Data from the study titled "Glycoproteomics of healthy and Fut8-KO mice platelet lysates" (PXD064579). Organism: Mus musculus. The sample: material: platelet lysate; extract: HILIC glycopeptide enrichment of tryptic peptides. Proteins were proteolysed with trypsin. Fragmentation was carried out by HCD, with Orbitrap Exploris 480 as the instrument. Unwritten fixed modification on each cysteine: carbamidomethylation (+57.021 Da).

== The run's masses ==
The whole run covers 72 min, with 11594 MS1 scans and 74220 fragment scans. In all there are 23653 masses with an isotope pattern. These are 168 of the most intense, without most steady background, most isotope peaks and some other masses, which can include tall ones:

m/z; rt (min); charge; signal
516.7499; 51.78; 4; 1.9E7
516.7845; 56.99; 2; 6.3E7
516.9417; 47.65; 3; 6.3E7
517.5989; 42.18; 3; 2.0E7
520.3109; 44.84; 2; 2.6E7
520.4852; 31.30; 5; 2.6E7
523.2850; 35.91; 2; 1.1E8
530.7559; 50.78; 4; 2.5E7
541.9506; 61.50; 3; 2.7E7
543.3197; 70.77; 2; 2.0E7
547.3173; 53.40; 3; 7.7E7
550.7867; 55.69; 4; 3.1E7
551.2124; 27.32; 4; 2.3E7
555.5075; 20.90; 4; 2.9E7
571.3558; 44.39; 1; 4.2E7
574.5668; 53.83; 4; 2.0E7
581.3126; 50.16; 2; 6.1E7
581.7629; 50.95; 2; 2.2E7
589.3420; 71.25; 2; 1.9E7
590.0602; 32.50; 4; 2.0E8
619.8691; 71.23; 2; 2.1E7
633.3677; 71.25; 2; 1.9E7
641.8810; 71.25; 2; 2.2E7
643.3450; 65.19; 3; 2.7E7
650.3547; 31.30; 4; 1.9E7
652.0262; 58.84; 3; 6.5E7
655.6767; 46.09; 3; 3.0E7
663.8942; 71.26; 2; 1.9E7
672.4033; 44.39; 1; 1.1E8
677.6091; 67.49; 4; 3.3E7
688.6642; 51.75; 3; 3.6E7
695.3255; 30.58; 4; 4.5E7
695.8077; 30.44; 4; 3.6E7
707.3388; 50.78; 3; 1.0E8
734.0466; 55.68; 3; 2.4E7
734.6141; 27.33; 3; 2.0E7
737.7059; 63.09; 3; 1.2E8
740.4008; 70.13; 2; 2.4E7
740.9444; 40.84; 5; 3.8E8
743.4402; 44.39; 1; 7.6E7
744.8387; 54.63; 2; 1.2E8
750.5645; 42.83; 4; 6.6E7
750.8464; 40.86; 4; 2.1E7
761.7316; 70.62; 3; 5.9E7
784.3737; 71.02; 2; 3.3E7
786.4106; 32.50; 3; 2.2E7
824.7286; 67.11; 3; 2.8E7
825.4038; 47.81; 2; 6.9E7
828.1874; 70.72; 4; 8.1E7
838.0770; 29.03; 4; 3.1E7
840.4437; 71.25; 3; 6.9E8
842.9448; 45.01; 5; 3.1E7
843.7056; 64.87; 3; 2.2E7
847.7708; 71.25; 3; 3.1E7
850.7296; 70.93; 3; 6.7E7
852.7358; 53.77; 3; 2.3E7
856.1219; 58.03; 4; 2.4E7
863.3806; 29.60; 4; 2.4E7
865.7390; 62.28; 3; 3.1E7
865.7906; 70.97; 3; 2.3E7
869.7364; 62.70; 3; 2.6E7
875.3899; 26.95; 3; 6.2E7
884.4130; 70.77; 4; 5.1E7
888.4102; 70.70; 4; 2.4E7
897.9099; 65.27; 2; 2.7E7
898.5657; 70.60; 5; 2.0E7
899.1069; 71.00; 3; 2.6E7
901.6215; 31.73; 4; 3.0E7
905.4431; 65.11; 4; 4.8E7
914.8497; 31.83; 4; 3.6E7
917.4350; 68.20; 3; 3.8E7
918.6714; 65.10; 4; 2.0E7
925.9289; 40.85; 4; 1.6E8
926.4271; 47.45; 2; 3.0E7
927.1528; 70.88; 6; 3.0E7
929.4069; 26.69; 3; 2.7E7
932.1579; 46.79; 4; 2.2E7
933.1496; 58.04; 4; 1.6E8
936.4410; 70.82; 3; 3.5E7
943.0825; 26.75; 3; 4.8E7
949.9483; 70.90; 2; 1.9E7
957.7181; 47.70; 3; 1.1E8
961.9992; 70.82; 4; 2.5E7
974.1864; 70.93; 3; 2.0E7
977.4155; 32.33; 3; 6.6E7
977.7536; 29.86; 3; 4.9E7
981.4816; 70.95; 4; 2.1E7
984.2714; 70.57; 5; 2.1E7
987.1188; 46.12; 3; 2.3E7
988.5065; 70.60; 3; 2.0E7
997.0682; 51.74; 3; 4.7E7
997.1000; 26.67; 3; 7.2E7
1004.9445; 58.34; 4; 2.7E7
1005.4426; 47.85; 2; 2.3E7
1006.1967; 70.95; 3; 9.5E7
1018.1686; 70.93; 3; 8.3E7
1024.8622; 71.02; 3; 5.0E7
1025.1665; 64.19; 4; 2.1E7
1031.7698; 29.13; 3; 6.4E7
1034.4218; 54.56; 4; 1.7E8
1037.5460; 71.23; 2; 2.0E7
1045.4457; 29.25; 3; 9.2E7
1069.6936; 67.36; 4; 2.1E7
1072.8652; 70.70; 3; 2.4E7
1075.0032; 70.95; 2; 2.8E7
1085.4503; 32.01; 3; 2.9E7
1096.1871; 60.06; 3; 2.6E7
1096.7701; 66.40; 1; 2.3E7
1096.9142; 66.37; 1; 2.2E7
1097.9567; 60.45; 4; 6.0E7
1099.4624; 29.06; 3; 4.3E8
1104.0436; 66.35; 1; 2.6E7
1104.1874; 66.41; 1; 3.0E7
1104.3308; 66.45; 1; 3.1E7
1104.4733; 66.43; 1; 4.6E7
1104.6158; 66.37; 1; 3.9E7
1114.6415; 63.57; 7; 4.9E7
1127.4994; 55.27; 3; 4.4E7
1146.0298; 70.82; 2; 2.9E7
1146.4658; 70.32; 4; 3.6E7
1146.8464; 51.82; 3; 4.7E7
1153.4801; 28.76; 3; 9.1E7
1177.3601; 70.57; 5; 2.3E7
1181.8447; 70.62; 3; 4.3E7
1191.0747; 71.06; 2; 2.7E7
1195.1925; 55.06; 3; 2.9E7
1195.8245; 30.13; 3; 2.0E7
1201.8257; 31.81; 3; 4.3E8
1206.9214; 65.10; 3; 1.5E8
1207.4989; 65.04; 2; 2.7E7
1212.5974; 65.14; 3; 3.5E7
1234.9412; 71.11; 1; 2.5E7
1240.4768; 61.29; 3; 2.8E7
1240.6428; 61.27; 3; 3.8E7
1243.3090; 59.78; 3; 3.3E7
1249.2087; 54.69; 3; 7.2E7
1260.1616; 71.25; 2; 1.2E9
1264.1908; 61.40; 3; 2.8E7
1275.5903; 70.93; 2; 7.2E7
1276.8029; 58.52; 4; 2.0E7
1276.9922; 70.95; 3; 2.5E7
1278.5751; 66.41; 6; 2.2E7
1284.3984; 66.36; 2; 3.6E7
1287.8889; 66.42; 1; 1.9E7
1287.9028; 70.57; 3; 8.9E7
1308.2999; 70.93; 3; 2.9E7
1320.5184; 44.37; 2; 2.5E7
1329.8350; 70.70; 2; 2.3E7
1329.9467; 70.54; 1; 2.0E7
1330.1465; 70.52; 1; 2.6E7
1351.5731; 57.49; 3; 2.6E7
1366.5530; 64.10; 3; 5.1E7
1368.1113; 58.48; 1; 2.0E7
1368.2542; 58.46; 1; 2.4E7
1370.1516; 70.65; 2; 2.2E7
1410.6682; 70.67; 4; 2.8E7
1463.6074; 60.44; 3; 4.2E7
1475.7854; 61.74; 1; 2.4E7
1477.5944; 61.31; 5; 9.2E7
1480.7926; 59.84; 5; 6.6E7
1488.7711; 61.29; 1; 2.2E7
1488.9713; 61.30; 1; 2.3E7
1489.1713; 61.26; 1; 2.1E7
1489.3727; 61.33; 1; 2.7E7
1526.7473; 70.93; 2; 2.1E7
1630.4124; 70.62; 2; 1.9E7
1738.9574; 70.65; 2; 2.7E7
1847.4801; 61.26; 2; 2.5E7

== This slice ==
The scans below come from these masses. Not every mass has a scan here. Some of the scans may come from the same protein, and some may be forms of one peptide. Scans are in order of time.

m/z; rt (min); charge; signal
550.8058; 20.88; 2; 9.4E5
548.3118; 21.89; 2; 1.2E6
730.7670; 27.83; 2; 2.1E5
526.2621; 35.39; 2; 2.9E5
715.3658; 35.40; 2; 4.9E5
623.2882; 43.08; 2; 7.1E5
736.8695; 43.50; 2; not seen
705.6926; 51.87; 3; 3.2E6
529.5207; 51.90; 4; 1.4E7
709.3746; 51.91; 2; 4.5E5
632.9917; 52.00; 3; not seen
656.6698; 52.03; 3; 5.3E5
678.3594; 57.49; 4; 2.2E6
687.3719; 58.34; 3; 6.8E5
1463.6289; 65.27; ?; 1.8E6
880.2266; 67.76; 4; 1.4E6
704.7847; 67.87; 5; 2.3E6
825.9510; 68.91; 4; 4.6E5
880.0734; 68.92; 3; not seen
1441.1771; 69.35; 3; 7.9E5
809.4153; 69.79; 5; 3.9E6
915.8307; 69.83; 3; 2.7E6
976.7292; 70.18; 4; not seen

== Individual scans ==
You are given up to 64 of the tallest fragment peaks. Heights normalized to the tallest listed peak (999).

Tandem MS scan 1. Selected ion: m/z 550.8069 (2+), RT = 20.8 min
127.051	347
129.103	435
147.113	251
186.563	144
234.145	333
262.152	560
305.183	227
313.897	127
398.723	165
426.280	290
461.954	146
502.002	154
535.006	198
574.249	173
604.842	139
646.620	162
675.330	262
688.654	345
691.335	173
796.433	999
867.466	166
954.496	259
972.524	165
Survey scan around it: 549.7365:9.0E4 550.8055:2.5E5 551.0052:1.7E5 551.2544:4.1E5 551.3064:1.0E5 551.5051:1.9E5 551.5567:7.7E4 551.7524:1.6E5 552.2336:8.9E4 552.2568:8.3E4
Best match: VRAVPTGDASK [90%]
Source protein: Filamin-A (Flna, Q8BTM8)
Peaks accounted for:
127.051	347	none
129.103	435	y1-H2O
147.113	251	y1
186.563	144	none
234.145	333	y2
262.152	560	none
305.183	227	y3
313.897	127	none
398.723	165	b8++
426.280	290	b4
461.954	146	none
502.002	154	none
535.006	198	none
574.249	173	none
604.842	139	none
646.620	162	none
675.330	262	y7
688.654	345	none
691.335	173	none
796.433	999	b8
867.466	166	b9
954.496	259	b10
972.524	165	none

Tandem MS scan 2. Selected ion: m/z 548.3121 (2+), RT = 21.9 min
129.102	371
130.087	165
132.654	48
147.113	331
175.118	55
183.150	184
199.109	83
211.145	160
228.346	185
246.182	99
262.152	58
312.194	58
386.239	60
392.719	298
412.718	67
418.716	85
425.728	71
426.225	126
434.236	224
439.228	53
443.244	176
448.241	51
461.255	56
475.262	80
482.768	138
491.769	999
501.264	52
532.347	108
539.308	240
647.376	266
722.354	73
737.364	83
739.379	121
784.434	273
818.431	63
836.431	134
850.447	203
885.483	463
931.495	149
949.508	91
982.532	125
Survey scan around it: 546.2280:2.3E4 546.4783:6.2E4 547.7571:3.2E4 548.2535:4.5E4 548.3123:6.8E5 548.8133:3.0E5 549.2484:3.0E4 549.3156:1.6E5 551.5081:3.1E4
Best match: LPTHDASKVK [99%]
Source protein: Filamin-A (Flna, Q8BTM8)
Peaks accounted for:
129.102	371	y1-H2O
130.087	165	y1-NH3
132.654	48	none
147.113	331	y1
175.118	55	none
183.150	184	a2
199.109	83	internal PT
211.145	160	b2
228.346	185	none
246.182	99	y2
262.152	58	none
312.194	58	b3
386.239	60	internal ASKV
392.719	298	y7++
412.718	67	none
418.716	85	none
425.728	71	b8++
426.225	126	none
434.236	224	y8-H2O++
439.228	53	none
443.244	176	y8++
448.241	51	none
461.255	56	none
475.262	80	b9++
482.768	138	y9-H2O++
491.769	999	y9++
501.264	52	none
532.347	108	y5
539.308	240	prec-H2O++
647.376	266	y6
722.354	73	b7
737.364	83	none
739.379	121	none
784.434	273	y7
818.431	63	none
836.431	134	none
850.447	203	b8
885.483	463	y8
931.495	149	b9-H2O
949.508	91	b9
982.532	125	y9

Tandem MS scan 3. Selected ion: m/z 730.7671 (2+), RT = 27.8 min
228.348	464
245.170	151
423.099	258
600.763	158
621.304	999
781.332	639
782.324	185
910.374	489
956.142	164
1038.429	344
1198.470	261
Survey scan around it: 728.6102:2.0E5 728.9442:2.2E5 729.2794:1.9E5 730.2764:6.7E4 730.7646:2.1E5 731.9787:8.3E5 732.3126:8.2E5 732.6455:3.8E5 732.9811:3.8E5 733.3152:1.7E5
Best match: M(+15.99)DCQECPEGYR [99%]
Source protein: Filamin-A (Flna, Q8BTM8)
Peaks accounted for:
228.348	464	none
245.170	151	none
423.099	258	b3
600.763	158	none
621.304	999	y5
781.332	639	y6
782.324	185	none
910.374	489	y7
956.142	164	none
1038.429	344	y8
1198.470	261	y9

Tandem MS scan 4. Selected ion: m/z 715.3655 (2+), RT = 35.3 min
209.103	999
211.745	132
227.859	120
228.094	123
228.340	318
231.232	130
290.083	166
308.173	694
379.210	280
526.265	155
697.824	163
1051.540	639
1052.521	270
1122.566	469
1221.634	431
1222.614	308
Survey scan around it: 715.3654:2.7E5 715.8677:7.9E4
Best match: AHVAPCFDASKVK [90%]
Source protein: Filamin-A (Flna, Q8BTM8)
Peaks accounted for:
209.103	999	b2
211.745	132	none
227.859	120	none
228.094	123	none
228.340	318	none
231.232	130	none
290.083	166	none
308.173	694	b3
379.210	280	b4
526.265	155	y9++
697.824	163	none
1051.540	639	none
1052.521	270	none
1122.566	469	y10
1221.634	431	y11
1222.614	308	none

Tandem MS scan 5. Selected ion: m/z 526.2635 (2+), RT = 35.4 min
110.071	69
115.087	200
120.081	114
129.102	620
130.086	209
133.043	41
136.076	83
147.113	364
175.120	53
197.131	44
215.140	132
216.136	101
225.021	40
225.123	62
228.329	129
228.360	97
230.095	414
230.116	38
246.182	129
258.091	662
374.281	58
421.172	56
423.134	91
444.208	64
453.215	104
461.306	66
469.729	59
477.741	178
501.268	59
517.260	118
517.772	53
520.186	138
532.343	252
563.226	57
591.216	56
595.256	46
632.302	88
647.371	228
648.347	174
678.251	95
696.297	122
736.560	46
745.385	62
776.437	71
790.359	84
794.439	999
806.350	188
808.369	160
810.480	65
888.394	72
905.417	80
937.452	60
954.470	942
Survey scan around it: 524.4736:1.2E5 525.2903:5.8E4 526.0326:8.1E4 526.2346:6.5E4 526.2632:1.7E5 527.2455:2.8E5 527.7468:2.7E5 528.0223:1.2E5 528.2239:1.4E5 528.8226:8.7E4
Best match: PCFDASKVK [99%]
Source protein: Filamin-A (Flna, Q8BTM8)
Peaks accounted for:
110.071	69	none
115.087	200	none
120.081	114	Imm-F
129.102	620	y1-H2O
130.086	209	y1-NH3
133.043	41	Imm-C(cam)
136.076	83	none
147.113	364	y1
175.120	53	none
197.131	44	none
215.140	132	none
216.136	101	none
225.021	40	none
225.123	62	none
228.329	129	none
228.360	97	none
230.095	414	a2
230.116	38	none
246.182	129	y2
258.091	662	b2
374.281	58	y3
421.172	56	internal FDAS
423.134	91	internal CFD
444.208	64	b8-H2O++
453.215	104	b8++
461.306	66	y4
469.729	59	none
477.741	178	y8++
501.268	59	none
517.260	118	prec-H2O++
517.772	53	none
520.186	138	b4
532.343	252	y5
563.226	57	a5
591.216	56	b5
595.256	46	none
632.302	88	none
647.371	228	y6
648.347	174	none
678.251	95	b6
696.297	122	none
736.560	46	none
745.385	62	none
776.437	71	y7-H2O
790.359	84	none
794.439	999	y7
806.350	188	b7
808.369	160	none
810.480	65	none
888.394	72	b8-NH3
905.417	80	b8
937.452	60	y8-NH3
954.470	942	y8

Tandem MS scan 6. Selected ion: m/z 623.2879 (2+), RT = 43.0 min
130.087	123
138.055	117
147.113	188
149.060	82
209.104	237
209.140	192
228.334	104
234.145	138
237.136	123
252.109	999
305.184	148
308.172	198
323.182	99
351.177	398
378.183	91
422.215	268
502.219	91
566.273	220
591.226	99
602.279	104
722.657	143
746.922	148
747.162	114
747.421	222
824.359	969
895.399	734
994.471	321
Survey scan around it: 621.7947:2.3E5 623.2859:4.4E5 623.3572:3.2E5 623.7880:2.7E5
Best match: (+43.01)-AHVAPCFDASK [90%]
Source protein: Filamin-A (Flna, Q8BTM8)
Peaks accounted for:
130.087	123	y1-NH3
138.055	117	none
147.113	188	y1
149.060	82	none
209.104	237	none
209.140	192	internal HV-CO
228.334	104	none
234.145	138	y2
237.136	123	internal HV
252.109	999	b2
305.184	148	y3
308.172	198	internal HVA
323.182	99	a3
351.177	398	b3
378.183	91	none
422.215	268	b4
502.219	91	none
566.273	220	y10++
591.226	99	internal PCFDA
602.279	104	none
722.657	143	none
746.922	148	none
747.162	114	none
747.421	222	none
824.359	969	y7
895.399	734	y8
994.471	321	y9

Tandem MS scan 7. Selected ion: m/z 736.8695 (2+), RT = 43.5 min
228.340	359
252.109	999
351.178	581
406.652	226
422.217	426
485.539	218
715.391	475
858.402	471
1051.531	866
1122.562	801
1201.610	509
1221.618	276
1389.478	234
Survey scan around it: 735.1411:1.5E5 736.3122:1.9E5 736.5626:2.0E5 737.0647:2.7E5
Best match: (+43.01)-AHVAPCFDASKVK [35%]
Source protein: Filamin-A (Flna, Q8BTM8), if the peptide is right
Peaks accounted for:
228.340	359	none
252.109	999	b2
351.178	581	b3
406.652	226	none
422.217	426	b4
485.539	218	none
715.391	475	none
858.402	471	none
1051.531	866	y9
1122.562	801	y10
1201.610	509	none
1221.618	276	y11
1389.478	234	none

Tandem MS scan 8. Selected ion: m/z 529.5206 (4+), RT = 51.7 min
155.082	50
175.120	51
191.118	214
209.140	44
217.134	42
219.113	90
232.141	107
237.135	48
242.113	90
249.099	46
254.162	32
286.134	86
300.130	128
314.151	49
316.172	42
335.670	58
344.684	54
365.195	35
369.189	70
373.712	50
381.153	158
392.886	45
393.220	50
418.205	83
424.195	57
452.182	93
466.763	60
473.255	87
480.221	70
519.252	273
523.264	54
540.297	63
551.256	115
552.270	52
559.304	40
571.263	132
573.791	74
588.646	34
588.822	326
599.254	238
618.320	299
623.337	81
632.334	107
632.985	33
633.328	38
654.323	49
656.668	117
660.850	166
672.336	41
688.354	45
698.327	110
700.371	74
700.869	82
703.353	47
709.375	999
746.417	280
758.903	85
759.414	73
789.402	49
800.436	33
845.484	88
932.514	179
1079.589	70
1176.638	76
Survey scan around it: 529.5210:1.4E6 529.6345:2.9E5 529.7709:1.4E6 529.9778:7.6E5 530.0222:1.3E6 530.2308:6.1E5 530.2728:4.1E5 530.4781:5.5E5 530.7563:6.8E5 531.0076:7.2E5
Best match: FADQHVPGSPFSVKVTGEGR [99%]
Source protein: Filamin-A (Flna, Q8BTM8)
Peaks accounted for:
155.082	50	internal PG
175.120	51	y1
191.118	214	a2
209.140	44	internal HV-CO
217.134	42	none
219.113	90	b2
232.141	107	y2
237.135	48	internal HV
242.113	90	internal PGS
249.099	46	none
254.162	32	none
286.134	86	none
300.130	128	b5++
314.151	49	none
316.172	42	none
335.670	58	none
344.684	54	none
365.195	35	y7-NH3++
369.189	70	none
373.712	50	y7++
381.153	158	internal DQH
392.886	45	y11+++
393.220	50	y11+++ M+1
418.205	83	y4
424.195	57	none
452.182	93	none
466.763	60	y9++
473.255	87	y14+++
480.221	70	internal DQHV
519.252	273	y5
523.264	54	none
540.297	63	y10++
551.256	115	none
552.270	52	none
559.304	40	none
571.263	132	a5
573.791	74	none
588.646	34	none
588.822	326	y11++
599.254	238	b5
618.320	299	y6
623.337	81	y12-H2O++
632.334	107	y12++
632.985	33	y18+++
633.328	38	none
654.323	49	none
656.668	117	y19+++
660.850	166	y13++
672.336	41	none
688.354	45	none
698.327	110	b6
700.371	74	y14-H2O++
700.869	82	y14-NH3++
703.353	47	none
709.375	999	y14++
746.417	280	y7
758.903	85	y15++
759.414	73	none
789.402	49	none
800.436	33	none
845.484	88	y8
932.514	179	y9
1079.589	70	y10
1176.638	76	y11

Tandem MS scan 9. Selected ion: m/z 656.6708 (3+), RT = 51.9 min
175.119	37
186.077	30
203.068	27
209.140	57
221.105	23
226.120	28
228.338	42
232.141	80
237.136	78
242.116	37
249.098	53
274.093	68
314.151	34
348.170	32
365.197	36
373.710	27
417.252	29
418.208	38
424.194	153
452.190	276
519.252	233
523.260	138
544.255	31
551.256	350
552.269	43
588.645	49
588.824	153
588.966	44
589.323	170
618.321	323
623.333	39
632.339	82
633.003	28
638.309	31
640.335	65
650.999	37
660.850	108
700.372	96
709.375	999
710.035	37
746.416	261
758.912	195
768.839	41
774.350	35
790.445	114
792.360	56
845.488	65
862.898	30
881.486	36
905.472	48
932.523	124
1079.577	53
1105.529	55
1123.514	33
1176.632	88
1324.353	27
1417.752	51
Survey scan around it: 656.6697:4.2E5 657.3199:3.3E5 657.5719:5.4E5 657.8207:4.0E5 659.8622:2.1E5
Compared with scan 8, this peptide measures about 147.06 Da lighter. Recurring here: that scan's y9, y10, y11, y11++, y12++, y13++, y14++ and y15++. Moved by the same mass: that scan's b5 to 452.190 (b4 here), b6 to 551.256 (b5 here).
Best match: ADQHVPGSPFSVKVTGEGR [99%]
Source protein: Filamin-A (Flna, Q8BTM8)
Peaks accounted for:
175.119	37	y1
186.077	30	none
203.068	27	none
209.140	57	internal HV-CO
221.105	23	none
226.120	28	none
228.338	42	none
232.141	80	y2
237.136	78	internal HV
242.116	37	internal PGS
249.098	53	none
274.093	68	none
314.151	34	none
348.170	32	none
365.197	36	y7-NH3++
373.710	27	y7++
417.252	29	none
418.208	38	y4
424.194	153	a4
452.190	276	b4
519.252	233	y5
523.260	138	a5
544.255	31	none
551.256	350	b5
552.269	43	none
588.645	49	none
588.824	153	y11++
588.966	44	none
589.323	170	y11++ M+1
618.321	323	y6
623.333	39	y12-H2O++
632.339	82	y12++
633.003	28	none
638.309	31	none
640.335	65	none
650.999	37	prec-NH3+++
660.850	108	y13++
700.372	96	y14-H2O++
709.375	999	y14++
710.035	37	none
746.416	261	y7
758.912	195	y15++
768.839	41	none
774.350	35	b8-H2O
790.445	114	none
792.360	56	b8
845.488	65	y8
862.898	30	none
881.486	36	none
905.472	48	none
932.523	124	y9
1079.577	53	y10
1105.529	55	none
1123.514	33	b11
1176.632	88	y11
1324.353	27	none
1417.752	51	y14

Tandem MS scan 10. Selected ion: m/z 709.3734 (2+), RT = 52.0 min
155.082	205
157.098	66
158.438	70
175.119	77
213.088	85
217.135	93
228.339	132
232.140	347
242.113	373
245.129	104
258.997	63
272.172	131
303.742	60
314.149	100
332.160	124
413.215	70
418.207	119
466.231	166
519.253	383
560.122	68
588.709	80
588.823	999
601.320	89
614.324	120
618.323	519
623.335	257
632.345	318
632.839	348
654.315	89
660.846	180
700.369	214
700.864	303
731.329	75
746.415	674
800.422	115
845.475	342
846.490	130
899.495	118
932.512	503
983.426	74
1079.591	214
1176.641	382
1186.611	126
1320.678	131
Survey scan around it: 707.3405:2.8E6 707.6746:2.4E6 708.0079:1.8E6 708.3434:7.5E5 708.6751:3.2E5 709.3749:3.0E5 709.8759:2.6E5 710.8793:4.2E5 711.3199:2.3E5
Relative to scan 9, the neutral mass is about 550.26 Da lighter. Recurring here: scan 9's y7, y8, y9, y10, y11, y11++, y12++ and y13++.
Best match: PGSPFSVKVTGEGR [99%]
Source protein: Filamin-A (Flna, Q8BTM8)
Peaks accounted for:
155.082	205	b2
157.098	66	none
158.438	70	none
175.119	77	y1
213.088	85	none
217.135	93	internal PF-CO
228.339	132	none
232.140	347	y2
242.113	373	b3
245.129	104	internal PF
258.997	63	none
272.172	131	none
303.742	60	none
314.149	100	internal SPF-H2O
332.160	124	internal SPF
413.215	70	none
418.207	119	y4
466.231	166	none
519.253	383	y5
560.122	68	none
588.709	80	none
588.823	999	y11++
601.320	89	none
614.324	120	none
618.323	519	y6
623.335	257	y12-H2O++
632.345	318	y12++
632.839	348	none
654.315	89	b7-H2O
660.846	180	y13++
700.369	214	prec-H2O++
700.864	303	prec-NH3++
731.329	75	none
746.415	674	y7
800.422	115	b8
845.475	342	y8
846.490	130	none
899.495	118	b9
932.512	503	y9
983.426	74	none
1079.591	214	y10
1176.641	382	y11
1186.611	126	b12
1320.678	131	y13

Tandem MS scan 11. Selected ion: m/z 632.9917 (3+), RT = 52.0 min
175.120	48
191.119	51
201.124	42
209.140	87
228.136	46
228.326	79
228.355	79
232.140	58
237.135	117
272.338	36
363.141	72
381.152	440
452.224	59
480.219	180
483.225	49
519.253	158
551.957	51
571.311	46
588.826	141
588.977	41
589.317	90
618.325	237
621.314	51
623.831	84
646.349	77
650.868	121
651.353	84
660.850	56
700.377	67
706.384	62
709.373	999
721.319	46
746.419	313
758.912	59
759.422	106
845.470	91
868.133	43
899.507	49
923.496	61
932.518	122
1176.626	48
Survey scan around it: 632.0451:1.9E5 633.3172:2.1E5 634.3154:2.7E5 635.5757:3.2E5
Relative to scan 9, this peptide measures about 71.04 Da lighter. The peaks in common include scan 9's y7, y8, y9, y11, y11++, y13++, y14++ and y15++. Moved by the same mass: that scan's b4 to 381.152 (b3 here), b5 to 480.219 (b4 here), b8 to 721.319 (b7 here).
Best match: DQHVPGSPFSVKVTGEGR [99%]
Source protein: Filamin-A (Flna, Q8BTM8)
Peaks accounted for:
175.120	48	y1
191.119	51	none
201.124	42	internal VT
209.140	87	internal HV-CO
228.136	46	none
228.326	79	none
228.355	79	none
232.140	58	y2
237.135	117	internal HV
272.338	36	none
363.141	72	b3-H2O
381.152	440	b3
452.224	59	a4
480.219	180	b4
483.225	49	b9++
519.253	158	y5
551.957	51	none
571.311	46	none
588.826	141	y11++
588.977	41	none
589.317	90	none
618.325	237	y6
621.314	51	none
623.831	84	y12-NH3++
646.349	77	none
650.868	121	none
651.353	84	none
660.850	56	y13++
700.377	67	y14-H2O++
706.384	62	none
709.373	999	y14++
721.319	46	b7
746.419	313	y7
758.912	59	y15++
759.422	106	none
845.470	91	y8
868.133	43	none
899.507	49	none
923.496	61	none
932.518	122	y9
1176.626	48	y11

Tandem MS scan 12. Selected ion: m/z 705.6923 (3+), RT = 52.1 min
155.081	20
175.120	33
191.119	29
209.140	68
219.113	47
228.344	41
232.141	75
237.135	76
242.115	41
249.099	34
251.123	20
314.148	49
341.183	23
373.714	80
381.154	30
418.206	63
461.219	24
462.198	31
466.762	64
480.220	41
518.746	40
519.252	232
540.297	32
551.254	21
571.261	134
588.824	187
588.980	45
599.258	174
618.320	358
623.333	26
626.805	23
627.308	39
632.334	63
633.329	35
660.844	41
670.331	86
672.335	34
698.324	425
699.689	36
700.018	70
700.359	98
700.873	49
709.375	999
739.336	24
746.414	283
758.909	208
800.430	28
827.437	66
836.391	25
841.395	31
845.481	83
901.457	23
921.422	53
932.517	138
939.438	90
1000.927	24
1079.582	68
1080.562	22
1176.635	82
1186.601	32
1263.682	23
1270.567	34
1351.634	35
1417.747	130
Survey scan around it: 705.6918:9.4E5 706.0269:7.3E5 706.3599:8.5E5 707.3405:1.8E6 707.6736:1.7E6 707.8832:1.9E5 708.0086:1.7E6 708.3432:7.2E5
The same neutral mass as scan 8, in a different charge state and at about the same time. Recurring here: scan 8's y10, y10++, y11, y11++, y12++, y13++, y14++ and y15++.
Best match: FADQHVPGSPFSVKVTGEGR [99%]
Source protein: Filamin-A (Flna, Q8BTM8)
Peaks accounted for:
155.081	20	internal PG
175.120	33	y1
191.119	29	a2
209.140	68	internal HV-CO
219.113	47	b2
228.344	41	none
232.141	75	y2
237.135	76	internal HV
242.115	41	internal PGS
249.099	34	none
251.123	20	y5-H2O++
314.148	49	none
341.183	23	internal VPGS
373.714	80	y7++
381.154	30	internal DQH
418.206	63	y4
461.219	24	b9-H2O++
462.198	31	b4
466.762	64	y9++
480.220	41	internal DQHV
518.746	40	b10++
519.252	232	y5
540.297	32	y10++
551.254	21	none
571.261	134	a5
588.824	187	y11++
588.980	45	none
599.258	174	b5
618.320	358	y6
623.333	26	y12-H2O++
626.805	23	none
627.308	39	none
632.334	63	y12++
633.329	35	none
660.844	41	y13++
670.331	86	a6
672.335	34	none
698.324	425	b6
699.689	36	prec-H2O+++
700.018	70	prec-NH3+++
700.359	98	y14-H2O++
700.873	49	none
709.375	999	y14++
739.336	24	none
746.414	283	y7
758.909	208	y15++
800.430	28	none
827.437	66	y16++
836.391	25	none
841.395	31	none
845.481	83	y8
901.457	23	none
921.422	53	b9-H2O
932.517	138	y9
939.438	90	b9
1000.927	24	none
1079.582	68	y10
1080.562	22	none
1176.635	82	y11
1186.601	32	none
1263.682	23	y12
1270.567	34	b12
1351.634	35	b13-H2O
1417.747	130	y14

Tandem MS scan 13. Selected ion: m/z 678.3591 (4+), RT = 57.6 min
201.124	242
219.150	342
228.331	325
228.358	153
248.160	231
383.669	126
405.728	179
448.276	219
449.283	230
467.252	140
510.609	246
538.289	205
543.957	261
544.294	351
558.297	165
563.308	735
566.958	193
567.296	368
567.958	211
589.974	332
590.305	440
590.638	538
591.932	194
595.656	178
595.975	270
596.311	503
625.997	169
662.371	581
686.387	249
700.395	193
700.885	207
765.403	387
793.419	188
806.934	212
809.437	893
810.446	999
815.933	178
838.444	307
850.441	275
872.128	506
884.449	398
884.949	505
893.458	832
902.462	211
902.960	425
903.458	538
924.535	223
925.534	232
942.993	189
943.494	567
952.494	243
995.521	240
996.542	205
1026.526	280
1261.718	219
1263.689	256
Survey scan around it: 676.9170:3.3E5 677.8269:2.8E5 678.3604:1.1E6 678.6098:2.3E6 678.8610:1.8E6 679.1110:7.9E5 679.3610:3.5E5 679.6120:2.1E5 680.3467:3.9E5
Best match: VTGPRLVSNHSLHETSSVFVDSLTK [90%]
Source protein: Filamin-A (Flna, Q8BTM8)
Peaks accounted for:
201.124	242	b2
219.150	342	none
228.331	325	none
228.358	153	none
248.160	231	y2
383.669	126	none
405.728	179	none
448.276	219	y4
449.283	230	none
467.252	140	none
510.609	246	none
538.289	205	none
543.957	261	none
544.294	351	none
558.297	165	none
563.308	735	y5
566.958	193	none
567.296	368	none
567.958	211	none
589.974	332	none
590.305	440	none
590.638	538	none
591.932	194	none
595.656	178	none
595.975	270	none
596.311	503	y16+++
625.997	169	none
662.371	581	y6
686.387	249	none
700.395	193	none
700.885	207	none
765.403	387	none
793.419	188	none
806.934	212	none
809.437	893	y7
810.446	999	none
815.933	178	none
838.444	307	none
850.441	275	none
872.128	506	none
884.449	398	none
884.949	505	y16-H2O++
893.458	832	b17-NH3++
902.462	211	none
902.960	425	none
903.458	538	none
924.535	223	b9
925.534	232	b9 M+1
942.993	189	b18-NH3++
943.494	567	none
952.494	243	none
995.521	240	none
996.542	205	none
1026.526	280	none
1261.718	219	b12
1263.689	256	none

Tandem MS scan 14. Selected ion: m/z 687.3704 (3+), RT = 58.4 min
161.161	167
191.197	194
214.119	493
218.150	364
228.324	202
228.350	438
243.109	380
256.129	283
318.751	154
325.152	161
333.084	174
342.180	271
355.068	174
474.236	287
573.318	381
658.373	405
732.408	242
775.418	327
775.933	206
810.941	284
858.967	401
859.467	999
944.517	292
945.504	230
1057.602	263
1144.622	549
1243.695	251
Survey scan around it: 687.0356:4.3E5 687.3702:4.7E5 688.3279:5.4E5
Best match: VNQPASFAVSLNGAKGAIDAK with an M+2 precursor [85%]
Source protein: Filamin-A (Flna, Q8BTM8)
Peaks accounted for:
161.161	167	none
191.197	194	none
214.119	493	b2
218.150	364	y2
228.324	202	none
228.350	438	none
243.109	380	internal NGA
256.129	283	internal PAS
318.751	154	none
325.152	161	b3-NH3
333.084	174	none
342.180	271	b3
355.068	174	none
474.236	287	internal PASFA
573.318	381	none
658.373	405	none
732.408	242	none
775.418	327	none
775.933	206	none
810.941	284	none
858.967	401	y18++
859.467	999	y18++ M+1
944.517	292	y10
945.504	230	none
1057.602	263	y11
1144.622	549	none
1243.695	251	y13

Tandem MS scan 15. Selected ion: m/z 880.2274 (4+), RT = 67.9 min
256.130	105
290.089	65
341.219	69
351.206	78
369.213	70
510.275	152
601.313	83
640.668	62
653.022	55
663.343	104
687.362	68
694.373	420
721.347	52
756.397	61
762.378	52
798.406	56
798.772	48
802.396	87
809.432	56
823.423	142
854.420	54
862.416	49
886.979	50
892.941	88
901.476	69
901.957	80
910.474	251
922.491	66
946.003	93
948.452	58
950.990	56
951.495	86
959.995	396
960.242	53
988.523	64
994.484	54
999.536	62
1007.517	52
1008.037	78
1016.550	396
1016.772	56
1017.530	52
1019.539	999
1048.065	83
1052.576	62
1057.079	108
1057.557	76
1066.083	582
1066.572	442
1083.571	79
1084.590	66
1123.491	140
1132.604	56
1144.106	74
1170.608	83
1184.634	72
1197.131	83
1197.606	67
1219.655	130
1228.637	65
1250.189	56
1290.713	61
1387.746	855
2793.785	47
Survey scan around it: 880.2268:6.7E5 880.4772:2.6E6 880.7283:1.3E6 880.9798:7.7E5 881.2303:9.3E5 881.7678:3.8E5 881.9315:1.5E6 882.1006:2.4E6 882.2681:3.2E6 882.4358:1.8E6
Best match: VLPTHDASKVKASGPGLNTTGVPASLPVEFTIDAK [90%]
Source protein: Filamin-A (Flna, Q8BTM8)
Peaks accounted for:
256.130	105	internal PAS
290.089	65	none
341.219	69	none
351.206	78	none
369.213	70	internal PASL
510.275	152	y9++
601.313	83	none
640.668	62	none
653.022	55	none
663.343	104	b6
687.362	68	none
694.373	420	y6
721.347	52	none
756.397	61	none
762.378	52	none
798.406	56	none
798.772	48	none
802.396	87	none
809.432	56	none
823.423	142	y7
854.420	54	none
862.416	49	none
886.979	50	b18++
892.941	88	none
901.476	69	none
901.957	80	none
910.474	251	none
922.491	66	y8
946.003	93	none
948.452	58	none
950.990	56	none
951.495	86	none
959.995	396	none
960.242	53	none
988.523	64	none
994.484	54	none
999.536	62	none
1007.517	52	none
1008.037	78	b21-NH3++
1016.550	396	b21++
1016.772	56	none
1017.530	52	none
1019.539	999	y9
1048.065	83	none
1052.576	62	none
1057.079	108	b22-H2O++
1057.557	76	b22-NH3++
1066.083	582	b22++
1066.572	442	none
1083.571	79	y22-H2O++
1084.590	66	none
1123.491	140	none
1132.604	56	y10
1144.106	74	none
1170.608	83	none
1184.634	72	b25-H2O++
1197.131	83	none
1197.606	67	none
1219.655	130	y11
1228.637	65	none
1250.189	56	b26++
1290.713	61	y12
1387.746	855	y13
2793.785	47	none

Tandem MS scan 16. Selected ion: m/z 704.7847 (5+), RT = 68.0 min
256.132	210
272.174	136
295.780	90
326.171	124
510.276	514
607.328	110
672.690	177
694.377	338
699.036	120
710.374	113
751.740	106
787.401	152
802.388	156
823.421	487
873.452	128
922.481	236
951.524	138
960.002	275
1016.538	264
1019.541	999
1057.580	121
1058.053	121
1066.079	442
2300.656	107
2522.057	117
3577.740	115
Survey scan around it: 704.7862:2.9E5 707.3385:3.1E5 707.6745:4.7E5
Best match: VLPTHDASKVKASGPGLNTTGVPASLPVEFTIDAK with an M+2 precursor [60%]
Source protein: Filamin-A (Flna, Q8BTM8), if the peptide is right
Peaks accounted for:
256.132	210	internal PAS
272.174	136	none
295.780	90	none
326.171	124	internal PVE
510.276	514	y9++
607.328	110	none
672.690	177	none
694.377	338	y6
699.036	120	none
710.374	113	none
751.740	106	none
787.401	152	none
802.388	156	none
823.421	487	y7
873.452	128	none
922.481	236	y8
951.524	138	none
960.002	275	none
1016.538	264	b21++
1019.541	999	y9
1057.580	121	none
1058.053	121	none
1066.079	442	b22++
2300.656	107	none
2522.057	117	none
3577.740	115	none

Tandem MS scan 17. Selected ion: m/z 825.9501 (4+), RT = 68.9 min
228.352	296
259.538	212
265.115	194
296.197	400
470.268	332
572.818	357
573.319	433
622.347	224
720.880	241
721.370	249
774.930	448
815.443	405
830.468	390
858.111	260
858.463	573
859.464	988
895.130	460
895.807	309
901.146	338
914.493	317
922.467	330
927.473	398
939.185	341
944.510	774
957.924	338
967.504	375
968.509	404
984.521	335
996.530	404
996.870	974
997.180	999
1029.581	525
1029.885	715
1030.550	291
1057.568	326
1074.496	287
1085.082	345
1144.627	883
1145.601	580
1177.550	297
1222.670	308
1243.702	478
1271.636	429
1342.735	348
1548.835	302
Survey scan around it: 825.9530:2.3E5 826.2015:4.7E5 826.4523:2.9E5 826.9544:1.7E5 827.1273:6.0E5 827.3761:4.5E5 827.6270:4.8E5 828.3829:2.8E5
Best match: LTVSSLQESGLKVNQPASFAVSLNGAKGAIDAK [90%]
Source protein: Filamin-A (Flna, Q8BTM8)
Peaks accounted for:
228.352	296	none
259.538	212	none
265.115	194	none
296.197	400	b3-H2O
470.268	332	b5-H2O
572.818	357	y12++
573.319	433	y12++ M+1
622.347	224	b12++
720.880	241	none
721.370	249	none
774.930	448	y16++
815.443	405	none
830.468	390	y9
858.111	260	none
858.463	573	b8
859.464	988	none
895.130	460	none
895.807	309	none
901.146	338	none
914.493	317	y19-NH3++
922.467	330	none
927.473	398	b9-H2O
939.185	341	none
944.510	774	y10
957.924	338	none
967.504	375	y29+++
968.509	404	none
984.521	335	none
996.530	404	y30+++
996.870	974	y30+++ M+1
997.180	999	none
1029.581	525	none
1029.885	715	none
1030.550	291	none
1057.568	326	none
1074.496	287	none
1085.082	345	y22-NH3++
1144.627	883	y12
1145.601	580	none
1177.550	297	none
1222.670	308	none
1243.702	478	b12
1271.636	429	none
1342.735	348	b13
1548.835	302	y16

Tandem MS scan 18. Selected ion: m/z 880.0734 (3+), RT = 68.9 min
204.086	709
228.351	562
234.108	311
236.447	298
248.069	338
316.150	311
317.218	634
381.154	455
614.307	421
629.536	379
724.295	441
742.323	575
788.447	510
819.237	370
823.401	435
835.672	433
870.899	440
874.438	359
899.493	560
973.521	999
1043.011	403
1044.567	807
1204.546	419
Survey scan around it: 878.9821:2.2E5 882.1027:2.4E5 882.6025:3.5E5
Best match: (+43.01)-AHEPTYFTVDCTEAGQGDVSIGIK [40%]
Source protein: Filamin-A (Flna, Q8BTM8), if the peptide is right
Peaks accounted for:
204.086	709	none
228.351	562	none
234.108	311	none
236.447	298	none
248.069	338	none
316.150	311	internal TVD
317.218	634	y3
381.154	455	b3
614.307	421	none
629.536	379	none
724.295	441	b6-H2O
742.323	575	b6
788.447	510	y8
819.237	370	none
823.401	435	none
835.672	433	none
870.899	440	none
874.438	359	none
899.493	560	y9-NH3
973.521	999	y10
1043.011	403	none
1044.567	807	y11
1204.546	419	b10

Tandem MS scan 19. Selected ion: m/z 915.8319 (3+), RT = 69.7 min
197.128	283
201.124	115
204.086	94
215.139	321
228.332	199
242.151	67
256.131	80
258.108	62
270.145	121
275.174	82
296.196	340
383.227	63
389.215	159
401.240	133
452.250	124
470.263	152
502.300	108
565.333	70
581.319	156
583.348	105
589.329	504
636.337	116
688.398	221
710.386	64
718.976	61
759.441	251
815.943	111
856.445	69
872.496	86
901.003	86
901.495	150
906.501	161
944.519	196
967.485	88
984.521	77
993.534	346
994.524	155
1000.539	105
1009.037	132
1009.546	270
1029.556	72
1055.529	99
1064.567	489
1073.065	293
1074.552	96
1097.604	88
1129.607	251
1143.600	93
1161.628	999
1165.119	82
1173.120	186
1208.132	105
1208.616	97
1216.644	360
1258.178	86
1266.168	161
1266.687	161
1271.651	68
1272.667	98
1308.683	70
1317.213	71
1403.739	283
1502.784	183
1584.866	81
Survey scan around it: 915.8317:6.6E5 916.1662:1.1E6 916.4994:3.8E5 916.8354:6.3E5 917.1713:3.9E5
Compared with scan 17, the neutral mass is about 555.30 Da lighter. Moved by the same mass: scan 17's y9 to 275.174 (y3 here), y10 to 389.215 (y4 here), y12 to 589.329 (y6 here), y16 to 993.534 (y10 here).
Best match: LTVSSLQESGLKVNQPASFAVSLNGAK [99%]
Source protein: Filamin-A (Flna, Q8BTM8)
Peaks accounted for:
197.128	283	b2-H2O
201.124	115	y2-NH3
204.086	94	none
215.139	321	b2
228.332	199	none
242.151	67	internal LQ
256.131	80	internal PAS
258.108	62	internal QE
270.145	121	none
275.174	82	y3
296.196	340	b3-H2O
383.227	63	b4-H2O
389.215	159	y4
401.240	133	b4
452.250	124	none
470.263	152	b5-H2O
502.300	108	y5
565.333	70	none
581.319	156	y12++
583.348	105	b6-H2O
589.329	504	y6
636.337	116	y13-H2O++
688.398	221	y7
710.386	64	none
718.976	61	none
759.441	251	y8
815.943	111	y16++
856.445	69	none
872.496	86	y17++
901.003	86	y18++
901.495	150	none
906.501	161	y9
944.519	196	y19++
967.485	88	none
984.521	77	none
993.534	346	y10
994.524	155	none
1000.539	105	y20-NH3++
1009.037	132	y20++
1009.546	270	y20++ M+1
1029.556	72	b20++
1055.529	99	none
1064.567	489	y11
1073.065	293	y21++
1074.552	96	none
1097.604	88	b11-H2O
1129.607	251	y22++
1143.600	93	y12-H2O
1161.628	999	y12
1165.119	82	none
1173.120	186	y23++
1208.132	105	y24-NH3++
1208.616	97	none
1216.644	360	y24++
1258.178	86	none
1266.168	161	y25++
1266.687	161	none
1271.651	68	y13-H2O
1272.667	98	y13-NH3
1308.683	70	none
1317.213	71	none
1403.739	283	y14
1502.784	183	y15
1584.866	81	b15

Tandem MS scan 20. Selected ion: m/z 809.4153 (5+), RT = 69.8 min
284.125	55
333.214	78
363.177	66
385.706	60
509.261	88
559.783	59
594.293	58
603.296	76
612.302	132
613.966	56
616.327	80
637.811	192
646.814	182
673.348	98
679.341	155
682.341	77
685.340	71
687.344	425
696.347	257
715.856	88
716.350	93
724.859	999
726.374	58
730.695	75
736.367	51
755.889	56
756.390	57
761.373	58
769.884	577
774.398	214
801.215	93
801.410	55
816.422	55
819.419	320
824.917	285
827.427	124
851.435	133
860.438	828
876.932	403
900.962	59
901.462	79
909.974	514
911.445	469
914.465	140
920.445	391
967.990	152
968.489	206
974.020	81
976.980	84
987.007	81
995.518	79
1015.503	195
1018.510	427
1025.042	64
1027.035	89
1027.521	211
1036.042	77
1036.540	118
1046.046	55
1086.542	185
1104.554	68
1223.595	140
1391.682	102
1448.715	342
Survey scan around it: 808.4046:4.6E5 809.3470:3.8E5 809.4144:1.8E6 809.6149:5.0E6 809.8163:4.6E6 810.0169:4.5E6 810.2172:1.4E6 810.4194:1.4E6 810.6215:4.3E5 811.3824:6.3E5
Best match: unidentified

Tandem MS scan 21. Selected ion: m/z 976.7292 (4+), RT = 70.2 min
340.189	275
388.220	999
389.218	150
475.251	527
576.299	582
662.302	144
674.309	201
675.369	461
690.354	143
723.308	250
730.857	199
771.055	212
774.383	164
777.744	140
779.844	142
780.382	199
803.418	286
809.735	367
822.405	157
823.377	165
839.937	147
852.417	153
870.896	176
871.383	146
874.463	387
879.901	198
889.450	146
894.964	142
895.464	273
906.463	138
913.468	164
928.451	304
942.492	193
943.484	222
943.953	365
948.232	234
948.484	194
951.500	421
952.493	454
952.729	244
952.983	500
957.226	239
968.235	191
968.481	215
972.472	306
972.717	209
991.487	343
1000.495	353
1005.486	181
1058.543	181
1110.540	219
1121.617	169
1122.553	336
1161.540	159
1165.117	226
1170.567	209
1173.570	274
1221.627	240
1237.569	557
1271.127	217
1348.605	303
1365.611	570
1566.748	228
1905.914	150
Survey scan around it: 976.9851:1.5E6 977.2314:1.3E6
Best match: RAPS(+79.97)VANIGSHCDLSLKIPEISIQDM(+15.99)TAQVTSPSGK [80%]
Source protein: Filamin-A (Flna, Q8BTM8), if the peptide is right
Peaks accounted for:
340.189	275	internal IPE
388.220	999	y4
389.218	150	none
475.251	527	y5
576.299	582	y6
662.302	144	b6
674.309	201	b13-H3PO4++
675.369	461	y7
690.354	143	none
723.308	250	b13++
730.857	199	b14-H3PO4++
771.055	212	none
774.383	164	b15-H3PO4++
777.744	140	none
779.844	142	b14++
780.382	199	b21+++
803.418	286	y8
809.735	367	none
822.405	157	none
823.377	165	none
839.937	147	none
852.417	153	none
870.896	176	b16-H2O++
871.383	146	b16-NH3++
874.463	387	y9
879.901	198	b16++
889.450	146	none
894.964	142	b17-H3PO4++
895.464	273	b17-H3PO4++ M+1
906.463	138	none
913.468	164	none
928.451	304	b9-H2O
942.492	193	none
943.484	222	none
943.953	365	b17++
948.232	234	none
948.484	194	none
951.500	421	b18-H3PO4++
952.493	454	none
952.729	244	none
952.983	500	y18++
957.226	239	none
968.235	191	none
968.481	215	none
972.472	306	prec-NH3++++
972.717	209	prec-NH3++++ M+1
991.487	343	b18-H2O++
1000.495	353	b18++
1005.486	181	none
1058.543	181	y11-CH4SO
1110.540	219	none
1121.617	169	none
1122.553	336	y11
1161.540	159	none
1165.117	226	y22-NH3++
1170.567	209	none
1173.570	274	y12-CH4SO
1221.627	240	y23-NH3++
1237.569	557	y12
1271.127	217	none
1348.605	303	y13-NH3
1365.611	570	y13
1566.748	228	none
1905.914	150	none

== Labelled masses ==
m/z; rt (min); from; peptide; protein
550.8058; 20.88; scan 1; VRAVPTGDASK; Flna
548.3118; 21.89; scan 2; LPTHDASKVK; Flna
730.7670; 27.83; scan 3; M(+15.99)DCQECPEGYR; Flna
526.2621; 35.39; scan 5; PCFDASKVK; Flna
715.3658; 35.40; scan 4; AHVAPCFDASKVK; Flna
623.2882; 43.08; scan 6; (+43.01)-AHVAPCFDASK; Flna
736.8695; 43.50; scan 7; (+43.01)-AHVAPCFDASKVK (only a guess); Flna, if the peptide is right
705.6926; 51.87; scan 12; FADQHVPGSPFSVKVTGEGR; Flna
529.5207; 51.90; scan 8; FADQHVPGSPFSVKVTGEGR; Flna
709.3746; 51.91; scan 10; PGSPFSVKVTGEGR; Flna
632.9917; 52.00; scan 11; DQHVPGSPFSVKVTGEGR; Flna
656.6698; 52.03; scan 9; ADQHVPGSPFSVKVTGEGR; Flna
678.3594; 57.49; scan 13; VTGPRLVSNHSLHETSSVFVDSLTK; Flna
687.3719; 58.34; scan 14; VNQPASFAVSLNGAKGAIDAK with an M+2 precursor; Flna
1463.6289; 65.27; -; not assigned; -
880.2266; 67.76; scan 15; VLPTHDASKVKASGPGLNTTGVPASLPVEFTIDAK; Flna
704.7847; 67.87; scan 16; VLPTHDASKVKASGPGLNTTGVPASLPVEFTIDAK with an M+2 precursor (uncertain); Flna, if the peptide is right
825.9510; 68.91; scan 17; LTVSSLQESGLKVNQPASFAVSLNGAKGAIDAK; Flna
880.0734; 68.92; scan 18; (+43.01)-AHEPTYFTVDCTEAGQGDVSIGIK (only a guess); Flna, if the peptide is right
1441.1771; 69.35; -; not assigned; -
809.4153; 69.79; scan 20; not assigned; -
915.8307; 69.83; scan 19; LTVSSLQESGLKVNQPASFAVSLNGAK; Flna
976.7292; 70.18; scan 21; RAPS(+79.97)VANIGSHCDLSLKIPEISIQDM(+15.99)TAQVTSPSGK (uncertain); Flna, if the peptide is right

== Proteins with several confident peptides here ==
- Scans 1, 2, 3, 4, 5, 6, 8, 9, 10, 11, 12, 13, 14, 15, 17 and 19: 15 peptides of Filamin-A (Flna, Q8BTM8). These scans cover residues 1152-1164, 1539-1573, 1634-1644, 2120-2139, 2335-2367, 2474-2484 and 2516-2540 of its 2647 residues. Scans 7, 16, 18 and 21 may belong here too.